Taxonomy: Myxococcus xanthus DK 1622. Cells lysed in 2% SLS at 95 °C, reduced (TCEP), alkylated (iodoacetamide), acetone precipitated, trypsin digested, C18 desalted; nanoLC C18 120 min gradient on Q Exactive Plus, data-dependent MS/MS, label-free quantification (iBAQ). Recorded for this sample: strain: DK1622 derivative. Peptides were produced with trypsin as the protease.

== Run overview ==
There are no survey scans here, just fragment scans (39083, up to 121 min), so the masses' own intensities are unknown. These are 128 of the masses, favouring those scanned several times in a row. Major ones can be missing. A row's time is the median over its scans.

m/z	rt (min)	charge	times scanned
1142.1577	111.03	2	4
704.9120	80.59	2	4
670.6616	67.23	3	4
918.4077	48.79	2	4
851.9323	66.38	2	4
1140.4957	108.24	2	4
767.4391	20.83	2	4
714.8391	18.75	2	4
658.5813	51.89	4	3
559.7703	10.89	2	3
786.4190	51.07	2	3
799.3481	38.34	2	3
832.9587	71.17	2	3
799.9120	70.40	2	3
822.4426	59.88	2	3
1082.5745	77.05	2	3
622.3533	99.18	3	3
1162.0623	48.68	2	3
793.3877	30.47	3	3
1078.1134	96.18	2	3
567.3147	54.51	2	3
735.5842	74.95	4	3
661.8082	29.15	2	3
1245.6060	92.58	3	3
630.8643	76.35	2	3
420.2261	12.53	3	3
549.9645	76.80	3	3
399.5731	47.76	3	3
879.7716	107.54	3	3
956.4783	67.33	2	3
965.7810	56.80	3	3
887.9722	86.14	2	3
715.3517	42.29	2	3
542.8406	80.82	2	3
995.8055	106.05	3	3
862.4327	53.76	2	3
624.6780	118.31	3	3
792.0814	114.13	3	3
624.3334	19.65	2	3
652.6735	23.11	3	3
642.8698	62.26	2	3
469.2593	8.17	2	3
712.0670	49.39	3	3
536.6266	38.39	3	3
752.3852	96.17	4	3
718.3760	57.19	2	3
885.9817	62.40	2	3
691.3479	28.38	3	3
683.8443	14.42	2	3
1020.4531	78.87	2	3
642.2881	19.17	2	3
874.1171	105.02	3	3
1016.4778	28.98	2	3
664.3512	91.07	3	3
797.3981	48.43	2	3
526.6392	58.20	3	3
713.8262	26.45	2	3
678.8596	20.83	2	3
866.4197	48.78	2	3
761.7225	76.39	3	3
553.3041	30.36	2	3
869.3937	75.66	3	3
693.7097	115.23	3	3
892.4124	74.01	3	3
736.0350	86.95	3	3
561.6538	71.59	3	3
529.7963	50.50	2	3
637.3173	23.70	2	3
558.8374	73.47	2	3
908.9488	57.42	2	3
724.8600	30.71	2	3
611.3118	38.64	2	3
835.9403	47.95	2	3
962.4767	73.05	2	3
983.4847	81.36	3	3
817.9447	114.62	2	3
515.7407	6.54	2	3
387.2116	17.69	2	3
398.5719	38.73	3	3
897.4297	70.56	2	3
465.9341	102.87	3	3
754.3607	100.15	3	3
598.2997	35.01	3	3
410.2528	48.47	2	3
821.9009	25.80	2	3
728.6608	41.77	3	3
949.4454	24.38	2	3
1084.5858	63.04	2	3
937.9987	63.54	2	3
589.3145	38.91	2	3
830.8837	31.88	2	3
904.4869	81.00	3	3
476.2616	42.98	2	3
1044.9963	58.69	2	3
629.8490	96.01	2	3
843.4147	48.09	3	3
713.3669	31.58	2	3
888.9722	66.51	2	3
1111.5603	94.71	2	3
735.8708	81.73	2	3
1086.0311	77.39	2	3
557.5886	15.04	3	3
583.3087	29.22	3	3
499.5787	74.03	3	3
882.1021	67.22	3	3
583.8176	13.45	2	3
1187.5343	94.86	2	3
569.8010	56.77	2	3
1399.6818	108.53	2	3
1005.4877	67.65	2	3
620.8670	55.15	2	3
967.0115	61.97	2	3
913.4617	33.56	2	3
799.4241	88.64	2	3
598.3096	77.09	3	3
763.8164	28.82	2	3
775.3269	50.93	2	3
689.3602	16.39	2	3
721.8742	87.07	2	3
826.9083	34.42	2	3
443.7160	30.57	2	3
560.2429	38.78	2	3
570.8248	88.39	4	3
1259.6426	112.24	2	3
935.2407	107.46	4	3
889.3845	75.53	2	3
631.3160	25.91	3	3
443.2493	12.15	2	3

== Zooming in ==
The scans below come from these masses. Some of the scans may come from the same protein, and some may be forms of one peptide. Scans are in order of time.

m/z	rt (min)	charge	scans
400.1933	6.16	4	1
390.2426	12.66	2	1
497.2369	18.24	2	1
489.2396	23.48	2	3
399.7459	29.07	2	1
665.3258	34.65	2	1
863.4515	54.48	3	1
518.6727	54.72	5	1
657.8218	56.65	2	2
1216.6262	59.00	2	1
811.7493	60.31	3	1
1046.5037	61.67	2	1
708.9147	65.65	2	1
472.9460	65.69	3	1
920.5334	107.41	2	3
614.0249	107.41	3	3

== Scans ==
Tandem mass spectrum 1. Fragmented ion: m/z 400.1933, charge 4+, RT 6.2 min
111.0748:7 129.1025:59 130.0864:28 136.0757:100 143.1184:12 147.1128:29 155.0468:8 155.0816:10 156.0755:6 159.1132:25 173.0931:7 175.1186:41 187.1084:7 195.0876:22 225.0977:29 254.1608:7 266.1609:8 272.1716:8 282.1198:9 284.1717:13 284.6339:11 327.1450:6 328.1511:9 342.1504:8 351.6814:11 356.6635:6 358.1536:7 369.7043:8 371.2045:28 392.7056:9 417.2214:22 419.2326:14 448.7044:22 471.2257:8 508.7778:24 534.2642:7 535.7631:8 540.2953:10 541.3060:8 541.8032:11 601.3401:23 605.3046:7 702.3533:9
Putative peptide: VSGHYTHGGPAYSHK
Reliability: 99%
Interpreted peaks:
- y1, 147.1128
- y2, 284.1717
- y3, 371.2045
- y4, 534.2642
- y5, 605.3046
- y6, 702.3533
- y6(2+), 351.6814
- y13(3+), 471.2257
- b2, 187.1084
- b9(2+), 448.7044
- y1-H2O, 129.1025
- y1-NH3, 130.0864
- y2-H2O, 266.1609
- a2, 159.1132
- GP internal, 155.0816
- GH internal, 195.0876
- SH internal, 225.0977
- SGH internal, 282.1198
- GHY internal, 358.1536
- Y immonium, 136.0757

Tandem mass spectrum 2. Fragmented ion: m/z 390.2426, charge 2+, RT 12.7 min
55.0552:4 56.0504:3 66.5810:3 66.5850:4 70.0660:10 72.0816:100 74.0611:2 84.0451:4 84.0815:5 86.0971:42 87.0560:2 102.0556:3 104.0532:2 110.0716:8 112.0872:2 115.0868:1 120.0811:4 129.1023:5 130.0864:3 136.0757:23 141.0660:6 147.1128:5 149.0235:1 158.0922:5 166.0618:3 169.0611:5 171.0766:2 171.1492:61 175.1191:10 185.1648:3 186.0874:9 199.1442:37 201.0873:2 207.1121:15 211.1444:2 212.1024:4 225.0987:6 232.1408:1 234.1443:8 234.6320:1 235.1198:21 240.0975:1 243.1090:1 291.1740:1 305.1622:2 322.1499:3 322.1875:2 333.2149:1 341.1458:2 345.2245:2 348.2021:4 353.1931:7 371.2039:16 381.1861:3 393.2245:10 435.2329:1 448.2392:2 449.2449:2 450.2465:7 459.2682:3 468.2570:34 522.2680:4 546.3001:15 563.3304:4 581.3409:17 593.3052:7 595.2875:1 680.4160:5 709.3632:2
Putative peptide: VVIPHSK
Reliability: 99%
Interpreted peaks:
- y1, 147.1128
- y2, 234.1443
- y3, 371.2039
- y4, 468.2570
- y4(2+), 234.6320
- y5, 581.3409
- y5(2+), 291.1740
- y6, 680.4160
- b2, 199.1442
- y1-H2O, 129.1023
- y1-NH3, 130.0864
- y3-H2O, 353.1931
- y4-H2O, 450.2465
- y5-H2O, 563.3304
- a2, 171.1492
- IP internal, 211.1444
- HS internal, 225.0987
- PH internal, 235.1198
- PHS internal, 322.1499
- IPH internal, 348.2021
- IPHS internal, 435.2329
- P immonium, 70.0660
- V immonium, 72.0816
- K-NH3 immonium, 84.0815
- L/I immonium, 86.0971
- H immonium, 110.0716
Likely interfering peptide: AYSNLGR, 2+, precursor 390.70. Ions: y1 175.1191, y2 232.1408, y3 345.2245, y4 459.2682, y5 546.3001, y6 709.3632

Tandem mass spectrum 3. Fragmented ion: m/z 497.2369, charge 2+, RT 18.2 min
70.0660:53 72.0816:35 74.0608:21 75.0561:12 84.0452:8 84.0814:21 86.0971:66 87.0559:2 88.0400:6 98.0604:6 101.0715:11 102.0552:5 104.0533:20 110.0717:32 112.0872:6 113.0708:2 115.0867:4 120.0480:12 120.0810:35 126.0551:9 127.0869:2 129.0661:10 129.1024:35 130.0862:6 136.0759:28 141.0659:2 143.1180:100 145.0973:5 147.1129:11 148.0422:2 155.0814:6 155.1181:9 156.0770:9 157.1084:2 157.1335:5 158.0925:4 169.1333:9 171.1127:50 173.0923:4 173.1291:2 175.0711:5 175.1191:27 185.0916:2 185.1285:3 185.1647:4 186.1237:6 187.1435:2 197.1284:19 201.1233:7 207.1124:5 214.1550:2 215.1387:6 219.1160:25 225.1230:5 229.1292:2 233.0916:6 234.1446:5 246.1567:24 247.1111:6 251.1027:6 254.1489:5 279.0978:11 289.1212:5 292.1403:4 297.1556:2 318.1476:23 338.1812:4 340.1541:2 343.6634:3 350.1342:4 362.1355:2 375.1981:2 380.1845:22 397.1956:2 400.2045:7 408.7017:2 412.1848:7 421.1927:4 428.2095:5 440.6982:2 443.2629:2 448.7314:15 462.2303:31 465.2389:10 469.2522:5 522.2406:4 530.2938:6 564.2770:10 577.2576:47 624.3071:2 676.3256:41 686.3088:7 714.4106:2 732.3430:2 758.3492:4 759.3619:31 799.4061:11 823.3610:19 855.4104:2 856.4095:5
Putative peptide: GIM(ox)VDSEAR
Reliability: 99%
Interpreted peaks:
- y1, 175.1191
- y2, 246.1567
- y3, 375.1981
- y4, 462.2303
- y5, 577.2576
- y6, 676.3256
- y7, 823.3610
- y7(2+), 412.1848
- b2, 171.1127
- b3, 318.1476
- y1-H2O, 157.1084
- y1-NH3, 158.0925
- y2-NH3, 229.1292
- y7-CH4SO, 759.3619
- y7-CH4SO(2+), 380.1845
- b3-CH4SO, 254.1489
- a2, 143.1180
- precursor-CH4SO(2+), 465.2389
- M(ox)V-CO internal, 219.1160
- M(ox)V internal, 247.1111
- M(ox)VD internal, 362.1355
- V immonium, 72.0816
- E-H2O immonium, 84.0452
- L/I immonium, 86.0971
- D immonium, 88.0400
- E immonium, 102.0552
- M immonium, 104.0533
- R-NH3 immonium, 112.0872
Likely interfering peptide: YDAISPQAK, 2+, precursor 496.76. Ions: y1 147.1129, b2 279.0978, b3 350.1342, y4 443.2629, y5 530.2938, y7 714.4106

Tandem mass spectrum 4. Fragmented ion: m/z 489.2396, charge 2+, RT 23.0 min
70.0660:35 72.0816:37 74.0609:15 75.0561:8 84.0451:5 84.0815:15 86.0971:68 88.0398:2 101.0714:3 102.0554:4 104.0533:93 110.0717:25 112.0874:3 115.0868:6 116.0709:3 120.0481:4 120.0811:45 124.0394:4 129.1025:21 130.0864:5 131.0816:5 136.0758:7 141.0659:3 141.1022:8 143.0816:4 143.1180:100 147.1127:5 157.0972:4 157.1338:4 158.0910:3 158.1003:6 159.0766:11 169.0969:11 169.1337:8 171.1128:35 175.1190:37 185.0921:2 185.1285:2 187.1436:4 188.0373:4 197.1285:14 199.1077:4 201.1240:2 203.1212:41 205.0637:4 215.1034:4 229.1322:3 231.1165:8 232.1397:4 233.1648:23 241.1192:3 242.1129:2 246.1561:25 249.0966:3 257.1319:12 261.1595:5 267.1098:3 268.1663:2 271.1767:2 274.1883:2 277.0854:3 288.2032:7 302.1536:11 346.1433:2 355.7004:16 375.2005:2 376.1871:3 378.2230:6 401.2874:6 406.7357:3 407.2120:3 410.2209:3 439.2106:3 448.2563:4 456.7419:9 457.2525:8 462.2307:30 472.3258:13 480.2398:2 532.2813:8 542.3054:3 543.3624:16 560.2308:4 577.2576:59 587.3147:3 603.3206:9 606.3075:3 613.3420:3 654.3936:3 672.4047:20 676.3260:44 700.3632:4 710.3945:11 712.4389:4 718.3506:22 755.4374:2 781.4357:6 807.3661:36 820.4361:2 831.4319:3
Compared with scan 3, this peptide measures about 15.99 Da lighter. Recurring here: scan 3's b2, y1, y2, y3, y4, y5 and y6. Moved by the same mass: that scan's b3 to 302.1536, y7 to 807.3661.
Putative peptide: GIMVDSEAR
Reliability: 99%
Interpreted peaks:
- y1, 175.1190
- y2, 246.1561
- y3, 375.2005
- y4, 462.2307
- y5, 577.2576
- y6, 676.3260
- y7, 807.3661
- b2, 171.1128
- b3, 302.1536
- y1-NH3, 158.0910
- y2-NH3, 229.1322
- y5-NH3, 560.2308
- a2, 143.1180
- MV-CO internal, 203.1212
- VD internal, 215.1034
- MV internal, 231.1165
- MVD internal, 346.1433
- V immonium, 72.0816
- E-H2O immonium, 84.0451
- L/I immonium, 86.0971
- D immonium, 88.0398
- E immonium, 102.0554
- M immonium, 104.0533
- R-NH3 immonium, 112.0874

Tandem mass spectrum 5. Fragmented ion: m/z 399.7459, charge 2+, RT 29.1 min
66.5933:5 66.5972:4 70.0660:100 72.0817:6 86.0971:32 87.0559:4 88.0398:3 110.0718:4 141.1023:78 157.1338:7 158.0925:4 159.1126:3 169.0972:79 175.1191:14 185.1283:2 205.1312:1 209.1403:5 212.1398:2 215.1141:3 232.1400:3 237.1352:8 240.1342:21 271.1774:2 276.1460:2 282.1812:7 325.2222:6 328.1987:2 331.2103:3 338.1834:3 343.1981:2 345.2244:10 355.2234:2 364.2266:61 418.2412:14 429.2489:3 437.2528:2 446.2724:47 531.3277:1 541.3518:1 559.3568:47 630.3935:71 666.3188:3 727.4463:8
Putative peptide: APAITGIR
Reliability: 99%
Interpreted peaks:
- y1, 175.1191
- y3, 345.2244
- y4, 446.2724
- y5, 559.3568
- y6, 630.3935
- y7, 727.4463
- y7(2+), 364.2266
- b2, 169.0972
- b3, 240.1342
- y1-NH3, 158.0925
- y2-NH3, 271.1774
- y3-NH3, 328.1987
- y4-NH3, 429.2489
- y7-H2O(2+), 355.2234
- a2, 141.1023
- a3, 212.1398
- AI-CO internal, 157.1338
- AI internal, 185.1283
- PAI internal, 282.1812
- AITG internal, 343.1981
- P immonium, 70.0660
- L/I immonium, 86.0971
Likely interfering peptide: HVTVNDLSVGR, 3+, precursor 399.55. Ions: y2 232.1400, b2 237.1352, y3 331.2103, b3 338.1834, y4 418.2412, b4 437.2528, y5 531.3277, b6 666.3188

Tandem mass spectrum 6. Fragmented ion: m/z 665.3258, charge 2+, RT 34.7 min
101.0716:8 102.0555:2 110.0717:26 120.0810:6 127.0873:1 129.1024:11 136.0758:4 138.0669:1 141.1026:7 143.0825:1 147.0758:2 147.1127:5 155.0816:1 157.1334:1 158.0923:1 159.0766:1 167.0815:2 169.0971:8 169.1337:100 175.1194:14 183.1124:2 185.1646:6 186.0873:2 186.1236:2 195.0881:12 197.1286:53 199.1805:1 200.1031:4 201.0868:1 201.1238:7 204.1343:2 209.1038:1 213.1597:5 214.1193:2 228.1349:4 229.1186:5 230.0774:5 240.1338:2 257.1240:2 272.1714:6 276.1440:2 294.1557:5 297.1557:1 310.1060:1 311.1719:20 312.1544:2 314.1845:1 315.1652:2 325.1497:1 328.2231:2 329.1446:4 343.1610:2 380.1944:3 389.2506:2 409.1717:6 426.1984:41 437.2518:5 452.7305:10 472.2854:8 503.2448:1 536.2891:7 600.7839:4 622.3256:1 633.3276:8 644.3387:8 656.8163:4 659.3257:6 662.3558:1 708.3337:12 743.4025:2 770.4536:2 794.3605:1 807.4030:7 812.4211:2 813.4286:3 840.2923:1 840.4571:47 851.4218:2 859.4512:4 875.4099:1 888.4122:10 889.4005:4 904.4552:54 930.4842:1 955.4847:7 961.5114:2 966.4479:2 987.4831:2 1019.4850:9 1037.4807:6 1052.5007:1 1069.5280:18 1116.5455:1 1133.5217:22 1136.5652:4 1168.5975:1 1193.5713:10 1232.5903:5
Putative peptide: PVNDPVGDM(ox)LTR
Reliability: 99%
Interpreted peaks:
- y1, 175.1194
- y3, 389.2506
- y4, 536.2891
- y6, 708.3337
- y7, 807.4030
- y8, 904.4552
- y8(2+), 452.7305
- y9, 1019.4850
- y10, 1133.5217
- y11, 1232.5903
- b2, 197.1286
- b3, 311.1719
- b4, 426.1984
- b6, 622.3256
- b8, 794.3605
- y1-NH3, 158.0923
- y4-CH4SO, 472.2854
- y6-CH4SO, 644.3387
- y7-CH4SO, 743.4025
- y8-CH4SO, 840.4571
- y9-CH4SO, 955.4847
- y10-CH4SO, 1069.5280
- y11-CH4SO, 1168.5975
- b4-NH3, 409.1717
- a2, 169.1337
- precursor-CH4SO(2+), 633.3276
- precursor-NH3(2+), 656.8163
- VN-CO internal, 186.1236
- VN internal, 214.1193
- ND internal, 230.0774
- DPV internal, 312.1544
- VND internal, 329.1446

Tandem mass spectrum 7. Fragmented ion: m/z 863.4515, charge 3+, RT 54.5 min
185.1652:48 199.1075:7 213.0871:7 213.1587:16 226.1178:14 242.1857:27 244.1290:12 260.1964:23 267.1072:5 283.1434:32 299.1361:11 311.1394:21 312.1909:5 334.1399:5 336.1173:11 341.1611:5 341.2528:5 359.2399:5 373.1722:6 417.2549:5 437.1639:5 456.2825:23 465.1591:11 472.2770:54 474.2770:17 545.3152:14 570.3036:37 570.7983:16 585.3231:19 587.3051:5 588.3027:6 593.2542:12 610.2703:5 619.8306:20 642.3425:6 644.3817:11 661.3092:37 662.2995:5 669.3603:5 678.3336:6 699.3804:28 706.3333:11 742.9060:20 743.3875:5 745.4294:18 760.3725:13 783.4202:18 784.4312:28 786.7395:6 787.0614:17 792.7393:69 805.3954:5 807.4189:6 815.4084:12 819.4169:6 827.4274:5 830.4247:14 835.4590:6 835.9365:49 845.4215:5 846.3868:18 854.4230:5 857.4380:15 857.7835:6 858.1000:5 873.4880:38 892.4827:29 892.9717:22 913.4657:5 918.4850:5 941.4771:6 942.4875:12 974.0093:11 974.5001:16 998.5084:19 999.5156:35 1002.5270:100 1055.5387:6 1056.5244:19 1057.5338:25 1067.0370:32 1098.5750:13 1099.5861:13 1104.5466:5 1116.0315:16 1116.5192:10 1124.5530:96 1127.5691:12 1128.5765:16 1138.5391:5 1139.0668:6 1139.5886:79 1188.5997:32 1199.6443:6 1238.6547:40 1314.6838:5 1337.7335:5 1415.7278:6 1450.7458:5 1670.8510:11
Putative peptide: VLKDEGYIGEFVVHEQTVQNKR
Reliability: 99%
Interpreted peaks:
- y3, 417.2549
- y4, 545.3152
- y5, 644.3817
- y6, 745.4294
- y7, 873.4880
- y8, 1002.5270
- y9, 1139.5886
- y9(2+), 570.3036
- y10, 1238.6547
- y10(2+), 619.8306
- y11, 1337.7335
- y11(2+), 669.3603
- y12(2+), 742.9060
- y13(2+), 807.4189
- y14, 1670.8510
- y14(2+), 835.9365
- y15(2+), 892.4827
- y16(2+), 974.0093
- y18(2+), 1067.0370
- y19(2+), 1124.5530
- y20(2+), 1188.5997
- y20(3+), 792.7393
- y21(3+), 830.4247
- b2, 213.1587
- b3, 341.2528
- b4, 456.2825
- b5, 585.3231
- b6, 642.3425
- b7, 805.3954
- b8, 918.4850
- b10, 1104.5466
- y14-NH3(2+), 827.4274
- y19-NH3(2+), 1116.0315
- b16-H2O(2+), 913.4657
- a2, 185.1652
- precursor-H2O(3+), 857.4380
- precursor-NH3(3+), 857.7835
- LK internal, 242.1857
- KD internal, 244.1290
- HE internal, 267.1072
- GEF internal, 334.1399
- KDE internal, 373.1722
- DEGY internal, 465.1591
Likely interfering peptide: FYTGGTVGGTPVDPDIK, 2+, precursor 862.43. Ions: y2 260.1964, b2 311.1394, y4 472.2770, y5 587.3051, y7 783.4202, y10 998.5084

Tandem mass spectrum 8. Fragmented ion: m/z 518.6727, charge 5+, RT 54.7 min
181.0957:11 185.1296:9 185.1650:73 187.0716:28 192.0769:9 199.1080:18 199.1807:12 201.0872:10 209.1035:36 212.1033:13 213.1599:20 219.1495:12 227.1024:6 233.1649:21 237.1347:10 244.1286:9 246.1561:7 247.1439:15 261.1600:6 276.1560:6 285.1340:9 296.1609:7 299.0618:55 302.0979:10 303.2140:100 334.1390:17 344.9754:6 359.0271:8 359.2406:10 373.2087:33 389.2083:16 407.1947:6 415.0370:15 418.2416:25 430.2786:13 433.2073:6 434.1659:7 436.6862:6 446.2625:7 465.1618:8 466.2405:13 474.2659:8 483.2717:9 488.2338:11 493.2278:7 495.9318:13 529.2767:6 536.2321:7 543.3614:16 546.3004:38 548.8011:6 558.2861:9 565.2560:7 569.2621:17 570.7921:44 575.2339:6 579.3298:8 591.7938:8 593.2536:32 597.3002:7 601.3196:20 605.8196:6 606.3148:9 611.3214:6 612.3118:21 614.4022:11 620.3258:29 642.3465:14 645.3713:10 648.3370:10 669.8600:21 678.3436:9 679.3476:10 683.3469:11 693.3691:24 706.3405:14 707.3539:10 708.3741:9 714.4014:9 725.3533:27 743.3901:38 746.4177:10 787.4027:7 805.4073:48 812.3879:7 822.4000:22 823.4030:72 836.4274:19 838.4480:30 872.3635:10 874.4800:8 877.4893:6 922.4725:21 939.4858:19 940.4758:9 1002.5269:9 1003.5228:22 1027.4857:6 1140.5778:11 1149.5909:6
Against scan 7, the neutral mass is about 0.99 Da heavier. Recurring here: scan 7's b2, b6 and b7. Moved by the same mass: that scan's y3 to 418.2416, y4 to 546.3004, y5 to 645.3713, y6 to 746.4177, y7 to 874.4800.
Putative peptide: VLKDEGYIGEFVVHEQTVQN(deam)KR
Reliability: 99%
Interpreted peaks:
- y2, 303.2140
- y3, 418.2416
- y4, 546.3004
- y5, 645.3713
- y6, 746.4177
- y7, 874.4800
- y8, 1003.5228
- y9, 1140.5778
- y9(2+), 570.7921
- y10(2+), 620.3258
- y11(2+), 669.8600
- y12(2+), 743.3901
- y12(3+), 495.9318
- y14(2+), 836.4274
- b2, 213.1599
- b6, 642.3465
- b7, 805.4073
- b16(2+), 922.4725
- y4-NH3, 529.2767
- y10-H2O(2+), 611.3214
- b7-H2O, 787.4027
- a2, 185.1650
- DEG internal, 302.0979
- GEF internal, 334.1390
- GEFV internal, 433.2073
- DEGY internal, 465.1618
- FVVH internal, 483.2717

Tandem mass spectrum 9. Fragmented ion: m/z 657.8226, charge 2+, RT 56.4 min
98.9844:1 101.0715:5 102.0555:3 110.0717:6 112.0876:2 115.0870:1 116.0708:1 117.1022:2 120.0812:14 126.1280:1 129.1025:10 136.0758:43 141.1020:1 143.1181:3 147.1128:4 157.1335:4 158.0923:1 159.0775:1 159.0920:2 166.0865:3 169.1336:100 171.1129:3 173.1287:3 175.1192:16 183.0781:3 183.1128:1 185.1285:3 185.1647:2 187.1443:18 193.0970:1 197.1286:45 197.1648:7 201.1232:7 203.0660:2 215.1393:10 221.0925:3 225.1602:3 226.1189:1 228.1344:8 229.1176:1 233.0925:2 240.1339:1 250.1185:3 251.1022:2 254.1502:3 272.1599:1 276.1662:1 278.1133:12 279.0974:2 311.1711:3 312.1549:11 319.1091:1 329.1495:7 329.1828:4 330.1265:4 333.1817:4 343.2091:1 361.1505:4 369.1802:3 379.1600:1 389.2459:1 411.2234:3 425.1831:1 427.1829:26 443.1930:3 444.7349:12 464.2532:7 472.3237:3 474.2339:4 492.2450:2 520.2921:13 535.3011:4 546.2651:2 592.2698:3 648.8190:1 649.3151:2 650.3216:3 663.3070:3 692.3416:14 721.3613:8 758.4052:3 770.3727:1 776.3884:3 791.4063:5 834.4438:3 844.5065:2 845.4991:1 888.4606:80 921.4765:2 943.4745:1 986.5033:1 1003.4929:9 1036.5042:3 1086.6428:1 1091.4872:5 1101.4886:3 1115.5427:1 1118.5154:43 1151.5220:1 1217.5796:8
Against scan 6, this peptide measures about 15.01 Da lighter. The peaks in common include that scan's b2, y1 and y3. Moved by the same mass: scan 6's y10 to 1118.5154, y11 to 1217.5796.
Putative peptide: PVN(deam)DPVGDMLTR
Reliability: 99%
Interpreted peaks:
- y1, 175.1192
- y2, 276.1662
- y3, 389.2459
- y4, 520.2921
- y6, 692.3416
- y7, 791.4063
- y8, 888.4606
- y8(2+), 444.7349
- y9, 1003.4929
- y10, 1118.5154
- y11, 1217.5796
- b2, 197.1286
- b3, 312.1549
- b4, 427.1829
- y1-NH3, 158.0923
- y10-NH3, 1101.4886
- a2, 169.1336
- precursor-H2O(2+), 648.8190
- precursor-NH3(2+), 649.3151
- LT-CO internal, 187.1443
- LT internal, 215.1393
- PVG internal, 254.1502
- DPVG internal, 369.1802
- R-NH3 immonium, 112.0876

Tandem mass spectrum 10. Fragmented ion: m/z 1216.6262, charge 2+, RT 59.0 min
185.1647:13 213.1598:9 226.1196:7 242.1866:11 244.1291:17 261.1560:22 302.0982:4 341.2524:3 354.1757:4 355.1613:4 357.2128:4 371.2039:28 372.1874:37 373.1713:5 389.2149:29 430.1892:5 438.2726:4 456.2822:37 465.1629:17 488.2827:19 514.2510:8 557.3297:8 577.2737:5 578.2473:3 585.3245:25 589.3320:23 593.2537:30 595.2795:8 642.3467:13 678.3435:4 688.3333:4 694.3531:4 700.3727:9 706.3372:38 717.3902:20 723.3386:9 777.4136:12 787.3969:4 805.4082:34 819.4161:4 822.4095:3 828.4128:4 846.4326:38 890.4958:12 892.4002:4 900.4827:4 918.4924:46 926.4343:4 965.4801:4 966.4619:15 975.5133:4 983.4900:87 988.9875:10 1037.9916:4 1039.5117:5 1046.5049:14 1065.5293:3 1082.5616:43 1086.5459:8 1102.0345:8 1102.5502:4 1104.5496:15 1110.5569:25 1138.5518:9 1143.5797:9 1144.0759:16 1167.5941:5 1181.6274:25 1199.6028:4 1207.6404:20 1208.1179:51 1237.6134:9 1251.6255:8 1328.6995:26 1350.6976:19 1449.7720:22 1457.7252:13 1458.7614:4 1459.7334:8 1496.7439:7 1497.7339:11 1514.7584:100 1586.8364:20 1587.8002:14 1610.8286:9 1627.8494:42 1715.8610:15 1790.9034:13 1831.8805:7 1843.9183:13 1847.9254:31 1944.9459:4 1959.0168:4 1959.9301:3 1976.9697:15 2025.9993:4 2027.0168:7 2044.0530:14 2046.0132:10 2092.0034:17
Compared with scan 7, the neutral mass is about 156.09 Da lighter. The peaks in common include scan 7's b2, b3, b4, b5, b6, b7, b8 and b10. Moved by the same mass: that scan's y3 to 261.1560 (y2 here), y4 to 389.2149 (y3 here), y5 to 488.2827 (y4 here), y6 to 589.3320 (y5 here), y7 to 717.3902 (y6 here).
Putative peptide: VLKDEGYIGEFVVHEQTVQNK
Reliability: 99%
Interpreted peaks:
- y2, 261.1560
- y3, 389.2149
- y4, 488.2827
- y5, 589.3320
- y6, 717.3902
- y7, 846.4326
- y8, 983.4900
- y9, 1082.5616
- y10, 1181.6274
- y11, 1328.6995
- y12, 1457.7252
- y13, 1514.7584
- y14, 1627.8494
- y15, 1790.9034
- y16, 1847.9254
- y17, 1976.9697
- y17(2+), 988.9875
- y18, 2092.0034
- y18(2+), 1046.5049
- y19(2+), 1110.5569
- b2, 213.1598
- b3, 341.2524
- b4, 456.2822
- b5, 585.3245
- b6, 642.3467
- b7, 805.4082
- b8, 918.4924
- b9, 975.5133
- b10, 1104.5496
- b11, 1251.6255
- b12, 1350.6976
- b13, 1449.7720
- b14, 1586.8364
- b15, 1715.8610
- b16, 1843.9183
- b18, 2044.0530
- b19(2+), 1086.5459
- b20(2+), 1143.5797
- y2-NH3, 244.1291
- y3-H2O, 371.2039
- y3-NH3, 372.1874
- y7-H2O, 828.4128
- y8-H2O, 965.4801
- y8-NH3, 966.4619
- y9-NH3, 1065.5293
- y13-H2O, 1496.7439
- y13-NH3, 1497.7339
- y14-NH3, 1610.8286
- y17-NH3, 1959.9301
- y18-NH3(2+), 1037.9916
- y19-NH3(2+), 1102.0345
- b4-H2O, 438.2726
- b7-H2O, 787.3969
- b8-H2O, 900.4827
- b18-NH3, 2027.0168
- a2, 185.1647
- a5, 557.3297
- a7, 777.4136
- a8, 890.4958
- precursor-NH3(2+), 1208.1179
- LK internal, 242.1866
- DEG internal, 302.0982
- KDE-H2O internal, 355.1613
- LKD internal, 357.2128
- KDE internal, 373.1713
- DEGY internal, 465.1629
- b20(2+) iso1, 1144.0759

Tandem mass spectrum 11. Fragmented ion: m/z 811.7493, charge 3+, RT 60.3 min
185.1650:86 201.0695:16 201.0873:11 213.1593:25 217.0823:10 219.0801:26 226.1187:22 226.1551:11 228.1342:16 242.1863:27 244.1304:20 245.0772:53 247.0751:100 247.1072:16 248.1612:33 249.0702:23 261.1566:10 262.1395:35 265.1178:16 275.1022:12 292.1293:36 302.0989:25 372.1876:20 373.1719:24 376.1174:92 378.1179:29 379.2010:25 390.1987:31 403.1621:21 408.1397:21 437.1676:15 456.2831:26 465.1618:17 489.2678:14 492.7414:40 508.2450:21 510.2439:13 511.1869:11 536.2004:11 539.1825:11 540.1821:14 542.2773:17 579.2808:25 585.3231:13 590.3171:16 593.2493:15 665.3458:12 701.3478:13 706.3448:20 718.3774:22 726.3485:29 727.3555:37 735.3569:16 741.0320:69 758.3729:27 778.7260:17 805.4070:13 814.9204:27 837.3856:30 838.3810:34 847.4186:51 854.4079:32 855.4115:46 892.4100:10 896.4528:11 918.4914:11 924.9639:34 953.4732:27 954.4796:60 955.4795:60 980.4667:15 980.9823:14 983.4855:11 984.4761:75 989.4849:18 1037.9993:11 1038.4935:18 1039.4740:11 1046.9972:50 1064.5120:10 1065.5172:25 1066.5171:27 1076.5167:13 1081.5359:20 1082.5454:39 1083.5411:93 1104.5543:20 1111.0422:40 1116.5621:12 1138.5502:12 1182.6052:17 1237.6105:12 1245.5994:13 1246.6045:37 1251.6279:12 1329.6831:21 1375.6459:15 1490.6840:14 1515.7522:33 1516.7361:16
Compared with scan 10, this peptide measures about 0.99 Da heavier. Recurring here: scan 10's b2, b4, b5, b7, b8, b10 and b11. Moved by the same mass: that scan's y2 to 262.1395, y3 to 390.1987, y4 to 489.2678, y5 to 590.3171, y6 to 718.3774.
Putative peptide: VLKDEGYIGEFVVHEQTVQN(deam)K
Reliability: 95%
Interpreted peaks:
- y2, 262.1395
- y3, 390.1987
- y4, 489.2678
- y5, 590.3171
- y6, 718.3774
- y7, 847.4186
- y8, 984.4761
- y8(2+), 492.7414
- y9, 1083.5411
- y9(2+), 542.2773
- y10, 1182.6052
- y11, 1329.6831
- y11(2+), 665.3458
- y13, 1515.7522
- y13(2+), 758.3729
- y14(2+), 814.9204
- y15(2+), 896.4528
- y16(2+), 924.9639
- y17(2+), 989.4849
- y18(2+), 1046.9972
- y19(2+), 1111.0422
- y19(3+), 741.0320
- y20(3+), 778.7260
- b2, 213.1593
- b4, 456.2831
- b5, 585.3231
- b7, 805.4070
- b8, 918.4914
- b10, 1104.5543
- b11, 1251.6279
- y2-H2O, 244.1304
- y3-H2O, 372.1876
- y3-NH3, 373.1719
- y6-NH3, 701.3478
- y9-NH3, 1066.5171
- y17-H2O(2+), 980.4667
- y17-NH3(2+), 980.9823
- y18-H2O(2+), 1037.9993
- y18-NH3(2+), 1038.4935
- a2, 185.1650
- DEG internal, 302.0989
- DEGY internal, 465.1618

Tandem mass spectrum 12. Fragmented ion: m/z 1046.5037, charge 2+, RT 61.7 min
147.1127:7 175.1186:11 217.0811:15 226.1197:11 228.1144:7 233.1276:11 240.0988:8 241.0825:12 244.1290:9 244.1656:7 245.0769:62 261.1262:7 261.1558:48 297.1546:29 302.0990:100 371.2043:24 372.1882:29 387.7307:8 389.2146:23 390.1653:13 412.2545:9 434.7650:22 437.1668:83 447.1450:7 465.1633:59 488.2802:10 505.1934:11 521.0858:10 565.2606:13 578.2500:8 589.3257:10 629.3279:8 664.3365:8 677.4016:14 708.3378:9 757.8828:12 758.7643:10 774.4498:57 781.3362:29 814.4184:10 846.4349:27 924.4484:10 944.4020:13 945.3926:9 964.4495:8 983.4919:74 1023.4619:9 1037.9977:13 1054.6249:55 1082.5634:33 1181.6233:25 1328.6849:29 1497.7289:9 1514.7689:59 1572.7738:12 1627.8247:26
Against scan 10, the neutral mass is about 340.24 Da lighter. Recurring here: scan 10's y5, y7, y8, y9, y10, y11, y13 and y14. Shifted by that mass: that scan's b5 to 245.0769 (b2 here), b6 to 302.0990 (b3 here), b7 to 465.1633 (b4 here), b8 to 578.2500 (b5 here).
Putative peptide: DEGYIGEFVVHEQTVQNK
Reliability: 99%
Interpreted peaks:
- y1, 147.1127
- y2, 261.1558
- y3, 389.2146
- y4, 488.2802
- y5, 589.3257
- y7, 846.4349
- y8, 983.4919
- y9, 1082.5634
- y10, 1181.6233
- y11, 1328.6849
- y13, 1514.7689
- y13(2+), 757.8828
- y14, 1627.8247
- y14(2+), 814.4184
- b2, 245.0769
- b3, 302.0990
- b4, 465.1633
- b5, 578.2500
- y2-NH3, 244.1290
- y3-H2O, 371.2043
- y3-NH3, 372.1882
- y13-NH3, 1497.7289
- b4-H2O, 447.1450
- b17-H2O(2+), 964.4495
- a2, 217.0811
- a4, 437.1668
- precursor-NH3(2+), 1037.9977

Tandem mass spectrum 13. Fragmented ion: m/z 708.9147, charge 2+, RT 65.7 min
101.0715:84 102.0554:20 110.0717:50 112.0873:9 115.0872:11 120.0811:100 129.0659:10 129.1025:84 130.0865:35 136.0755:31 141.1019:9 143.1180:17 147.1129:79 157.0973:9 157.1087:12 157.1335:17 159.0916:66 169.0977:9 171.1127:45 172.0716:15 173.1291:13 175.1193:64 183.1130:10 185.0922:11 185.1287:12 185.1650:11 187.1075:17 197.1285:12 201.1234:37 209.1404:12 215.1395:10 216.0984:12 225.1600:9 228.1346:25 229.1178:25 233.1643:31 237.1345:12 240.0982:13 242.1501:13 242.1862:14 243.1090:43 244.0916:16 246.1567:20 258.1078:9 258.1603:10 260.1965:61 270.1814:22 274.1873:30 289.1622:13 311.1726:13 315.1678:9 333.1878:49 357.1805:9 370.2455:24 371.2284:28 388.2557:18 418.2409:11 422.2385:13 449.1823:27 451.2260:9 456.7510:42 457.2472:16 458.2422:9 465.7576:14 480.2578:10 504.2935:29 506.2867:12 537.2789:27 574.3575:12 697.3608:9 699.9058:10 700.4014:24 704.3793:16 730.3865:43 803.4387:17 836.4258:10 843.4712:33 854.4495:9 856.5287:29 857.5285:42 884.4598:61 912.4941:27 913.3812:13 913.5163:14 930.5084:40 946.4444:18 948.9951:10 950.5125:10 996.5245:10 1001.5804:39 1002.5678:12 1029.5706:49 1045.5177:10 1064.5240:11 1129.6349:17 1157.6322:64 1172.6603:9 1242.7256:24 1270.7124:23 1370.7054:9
Putative peptide: RTVFPEISVQLK
Reliability: 99%
Interpreted peaks:
- y1, 147.1129
- y2, 260.1965
- y3, 388.2557
- y5, 574.3575
- b2, 258.1603
- b4, 504.2935
- b6, 730.3865
- b7, 843.4712
- b7(2+), 422.2385
- b8, 930.5084
- b8(2+), 465.7576
- b9, 1029.5706
- b10, 1157.6322
- b11, 1270.7124
- y1-H2O, 129.1025
- y1-NH3, 130.0865
- y2-H2O, 242.1862
- y3-H2O, 370.2455
- y3-NH3, 371.2284
- y11-H2O, 1242.7256
- b6-NH3(2+), 357.1805
- b8-H2O, 912.4941
- b8-H2O(2+), 456.7510
- b8-NH3(2+), 457.2472
- b9-H2O(2+), 506.2867
- a9, 1001.5804
- a10, 1129.6349
- precursor-H2O(2+), 699.9058
- precursor-NH3(2+), 700.4014
- SVQ internal, 315.1678
- Q immonium, 101.0715
- E immonium, 102.0554
- R-NH3 immonium, 112.0873
- F immonium, 120.0811

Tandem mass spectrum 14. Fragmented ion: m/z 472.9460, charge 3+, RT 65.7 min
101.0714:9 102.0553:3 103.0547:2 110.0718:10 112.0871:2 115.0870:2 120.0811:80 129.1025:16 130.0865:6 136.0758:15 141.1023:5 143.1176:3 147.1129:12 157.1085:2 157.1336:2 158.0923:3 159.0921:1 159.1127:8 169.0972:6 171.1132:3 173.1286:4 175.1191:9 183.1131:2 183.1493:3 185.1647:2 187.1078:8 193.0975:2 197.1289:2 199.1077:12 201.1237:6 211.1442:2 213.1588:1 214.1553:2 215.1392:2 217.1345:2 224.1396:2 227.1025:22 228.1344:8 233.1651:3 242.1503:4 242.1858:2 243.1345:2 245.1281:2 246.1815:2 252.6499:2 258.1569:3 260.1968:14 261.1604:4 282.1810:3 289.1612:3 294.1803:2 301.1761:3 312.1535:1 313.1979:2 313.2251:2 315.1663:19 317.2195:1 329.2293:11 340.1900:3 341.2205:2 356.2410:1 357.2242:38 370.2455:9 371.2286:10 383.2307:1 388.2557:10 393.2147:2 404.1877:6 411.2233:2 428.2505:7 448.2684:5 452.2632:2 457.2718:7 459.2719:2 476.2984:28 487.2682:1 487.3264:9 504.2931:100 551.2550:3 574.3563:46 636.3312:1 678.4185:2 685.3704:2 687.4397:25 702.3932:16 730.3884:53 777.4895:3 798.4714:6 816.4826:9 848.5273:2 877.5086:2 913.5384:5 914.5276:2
The same neutral mass as scan 13, at another charge and at about the same time. The peaks in common include scan 13's b2, b4, b6, y1, y2, y3 and y5.
Putative peptide: RTVFPEISVQLK
Reliability: 99%
Interpreted peaks:
- y1, 147.1129
- y2, 260.1968
- y3, 388.2557
- y4, 487.3264
- y5, 574.3563
- y6, 687.4397
- y7, 816.4826
- y8, 913.5384
- y8(2+), 457.2718
- b2, 258.1569
- b3, 357.2242
- b4, 504.2931
- b4(2+), 252.6499
- b5(2+), 301.1761
- b6, 730.3884
- y1-H2O, 129.1025
- y1-NH3, 130.0865
- y2-H2O, 242.1858
- y3-H2O, 370.2455
- y3-NH3, 371.2286
- y7-H2O, 798.4714
- y8-H2O(2+), 448.2684
- b4-NH3, 487.2682
- a3, 329.2293
- a4, 476.2984
- a6, 702.3932
- SV-CO internal, 159.1127
- SV-H2O internal, 169.0972
- TV-CO internal, 173.1286
- TV-H2O internal, 183.1131
- SV internal, 187.1078
- PE-CO internal, 199.1077
- TV internal, 201.1237
- QL-CO internal, 214.1553
- EI-CO internal, 215.1392
- FP-CO internal, 217.1345
- PE internal, 227.1025
- VQ internal, 228.1344
- QL internal, 242.1503
- EI internal, 243.1345
- FP internal, 245.1281
- SVQ internal, 315.1663
- VQL internal, 341.2205
- ISVQ internal, 428.2505
- Q immonium, 101.0714
- E immonium, 102.0553
- R-NH3 immonium, 112.0871
- F immonium, 120.0811

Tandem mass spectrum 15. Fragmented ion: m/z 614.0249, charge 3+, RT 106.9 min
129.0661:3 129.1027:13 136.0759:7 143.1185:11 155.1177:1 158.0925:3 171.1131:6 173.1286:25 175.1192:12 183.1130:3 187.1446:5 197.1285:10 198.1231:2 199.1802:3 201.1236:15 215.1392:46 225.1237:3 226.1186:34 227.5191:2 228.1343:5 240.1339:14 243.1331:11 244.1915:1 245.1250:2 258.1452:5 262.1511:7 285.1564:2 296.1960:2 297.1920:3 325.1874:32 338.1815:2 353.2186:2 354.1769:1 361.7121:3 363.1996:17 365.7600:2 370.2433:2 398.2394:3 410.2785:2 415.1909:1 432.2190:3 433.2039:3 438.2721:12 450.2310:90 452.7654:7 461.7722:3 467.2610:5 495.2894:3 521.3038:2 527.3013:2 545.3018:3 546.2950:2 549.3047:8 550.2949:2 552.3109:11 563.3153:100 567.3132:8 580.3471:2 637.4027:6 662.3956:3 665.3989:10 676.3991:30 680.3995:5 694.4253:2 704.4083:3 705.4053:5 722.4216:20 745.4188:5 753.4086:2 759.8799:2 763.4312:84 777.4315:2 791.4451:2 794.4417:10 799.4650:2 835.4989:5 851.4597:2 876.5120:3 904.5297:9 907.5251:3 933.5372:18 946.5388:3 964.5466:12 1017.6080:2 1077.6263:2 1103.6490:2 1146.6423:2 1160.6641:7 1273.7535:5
Putative peptide: EIPQVLGGLGISILSTSR
Reliability: 99%
Interpreted peaks:
- y1, 175.1192
- y2, 262.1511
- y3, 363.1996
- y4, 450.2310
- y5, 563.3153
- y6, 676.3991
- y7, 763.4312
- y8, 876.5120
- y9, 933.5372
- y11, 1103.6490
- y12, 1160.6641
- y13, 1273.7535
- y16(2+), 799.4650
- b2, 243.1331
- b5, 567.3132
- b6, 680.3995
- b8, 794.4417
- b9, 907.5251
- b10, 964.5466
- b11, 1077.6263
- y1-NH3, 158.0925
- y2-NH3, 245.1250
- y4-H2O, 432.2190
- y4-NH3, 433.2039
- y5-H2O, 545.3018
- y7-H2O, 745.4188
- b2-H2O, 225.1237
- b5-H2O, 549.3047
- b10-H2O, 946.5388
- b12-H2O, 1146.6423
- a2, 215.1392
- LG-CO internal, 143.1185
- LG internal, 171.1131
- IS-CO internal, 173.1286
- IS-H2O internal, 183.1130
- PQ-CO internal, 198.1231
- IS internal, 201.1236
- PQ internal, 226.1186
- QV internal, 228.1343
- GIS-H2O internal, 240.1339
- GIS internal, 258.1452
- GGLG internal, 285.1564
- PQV internal, 325.1874
- QVLG internal, 398.2394
- IPQV internal, 438.2721
- PQVLG internal, 495.2894
- PQVLGG internal, 552.3109

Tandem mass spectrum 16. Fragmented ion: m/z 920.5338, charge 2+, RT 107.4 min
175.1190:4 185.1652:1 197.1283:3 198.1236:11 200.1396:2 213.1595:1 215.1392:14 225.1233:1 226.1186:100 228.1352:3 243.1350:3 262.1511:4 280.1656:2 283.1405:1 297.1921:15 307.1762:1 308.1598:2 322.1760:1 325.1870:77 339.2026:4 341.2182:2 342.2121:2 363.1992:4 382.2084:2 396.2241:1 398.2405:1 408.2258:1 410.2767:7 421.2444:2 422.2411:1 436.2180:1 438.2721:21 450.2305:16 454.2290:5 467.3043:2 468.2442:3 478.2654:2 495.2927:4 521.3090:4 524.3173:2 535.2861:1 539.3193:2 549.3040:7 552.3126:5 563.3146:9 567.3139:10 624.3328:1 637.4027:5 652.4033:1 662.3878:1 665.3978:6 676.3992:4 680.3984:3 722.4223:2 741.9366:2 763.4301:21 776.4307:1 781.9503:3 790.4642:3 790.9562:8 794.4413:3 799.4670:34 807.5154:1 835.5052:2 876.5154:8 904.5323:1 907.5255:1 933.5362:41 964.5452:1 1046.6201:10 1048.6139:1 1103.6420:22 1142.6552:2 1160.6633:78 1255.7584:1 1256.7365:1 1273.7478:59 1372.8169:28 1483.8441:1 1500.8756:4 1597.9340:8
The same neutral mass as scan 15, at another charge. The peaks in common include that scan's y6, y7, y8, y9, y11, y12, y13 and y16(2+).
Putative peptide: EIPQVLGGLGISILSTSR
Reliability: 99%
Interpreted peaks:
- y1, 175.1190
- y2, 262.1511
- y3, 363.1992
- y4, 450.2305
- y5, 563.3146
- y6, 676.3992
- y7, 763.4301
- y8, 876.5154
- y9, 933.5362
- y10, 1046.6201
- y11, 1103.6420
- y12, 1160.6633
- y13, 1273.7478
- y14, 1372.8169
- y15, 1500.8756
- y16, 1597.9340
- y16(2+), 799.4670
- b2, 243.1350
- b4, 468.2442
- b5, 567.3139
- b6, 680.3984
- b8, 794.4413
- b9, 907.5255
- b10, 964.5452
- y12-H2O, 1142.6552
- y15-NH3, 1483.8441
- y15-H2O(2+), 741.9366
- y16-H2O(2+), 790.4642
- y16-NH3(2+), 790.9562
- b2-H2O, 225.1233
- b3-H2O, 322.1760
- b5-H2O, 549.3040
- b6-H2O, 662.3878
- b8-H2O, 776.4307
- a2, 215.1392
- a5, 539.3193
- a6, 652.4033
- VL-CO internal, 185.1652
- PQ-CO internal, 198.1236
- QV-CO internal, 200.1396
- VL internal, 213.1595
- PQ internal, 226.1186
- QV internal, 228.1352
- PQV internal, 325.1870
- IPQ internal, 339.2026
- QVL internal, 341.2182
- QVLG internal, 398.2405
- IPQV internal, 438.2721
- PQVLG internal, 495.2927
- PQVLGG internal, 552.3126

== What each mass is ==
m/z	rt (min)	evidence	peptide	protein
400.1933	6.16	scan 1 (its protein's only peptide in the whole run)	VSGHYTHGGPAYSHK	DUF2325 domain-containing protein (Q1D981) (rests on one peptide)
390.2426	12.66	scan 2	VVIPHSK	rpsH
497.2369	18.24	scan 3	GIM(ox)VDSEAR	rpsH
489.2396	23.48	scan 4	GIMVDSEAR	rpsH
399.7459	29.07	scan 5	APAITGIR	rpsH
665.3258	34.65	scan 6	PVNDPVGDM(ox)LTR	rpsH
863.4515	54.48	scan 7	VLKDEGYIGEFVVHEQTVQNKR	rpsH
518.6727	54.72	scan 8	VLKDEGYIGEFVVHEQTVQN(deam)KR	rpsH
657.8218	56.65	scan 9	PVN(deam)DPVGDMLTR	rpsH
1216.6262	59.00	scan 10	VLKDEGYIGEFVVHEQTVQNK	rpsH
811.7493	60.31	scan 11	VLKDEGYIGEFVVHEQTVQN(deam)K	rpsH
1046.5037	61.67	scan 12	DEGYIGEFVVHEQTVQNK	rpsH
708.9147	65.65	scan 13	RTVFPEISVQLK	rpsH
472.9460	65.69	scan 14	RTVFPEISVQLK	rpsH
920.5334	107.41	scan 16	EIPQVLGGLGISILSTSR	rpsH
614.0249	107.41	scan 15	EIPQVLGGLGISILSTSR	rpsH

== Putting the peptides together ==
- Scans 2, 3, 4, 5, 6, 7, 8, 9, 10, 11, 12, 13, 14, 15 and 16: 9 peptides of Small ribosomal subunit protein uS8 (rpsH, Q1D761). These scans cover residues 2-13, 25-31, 39-71, 77-84 and 99-125 of its 138 residues.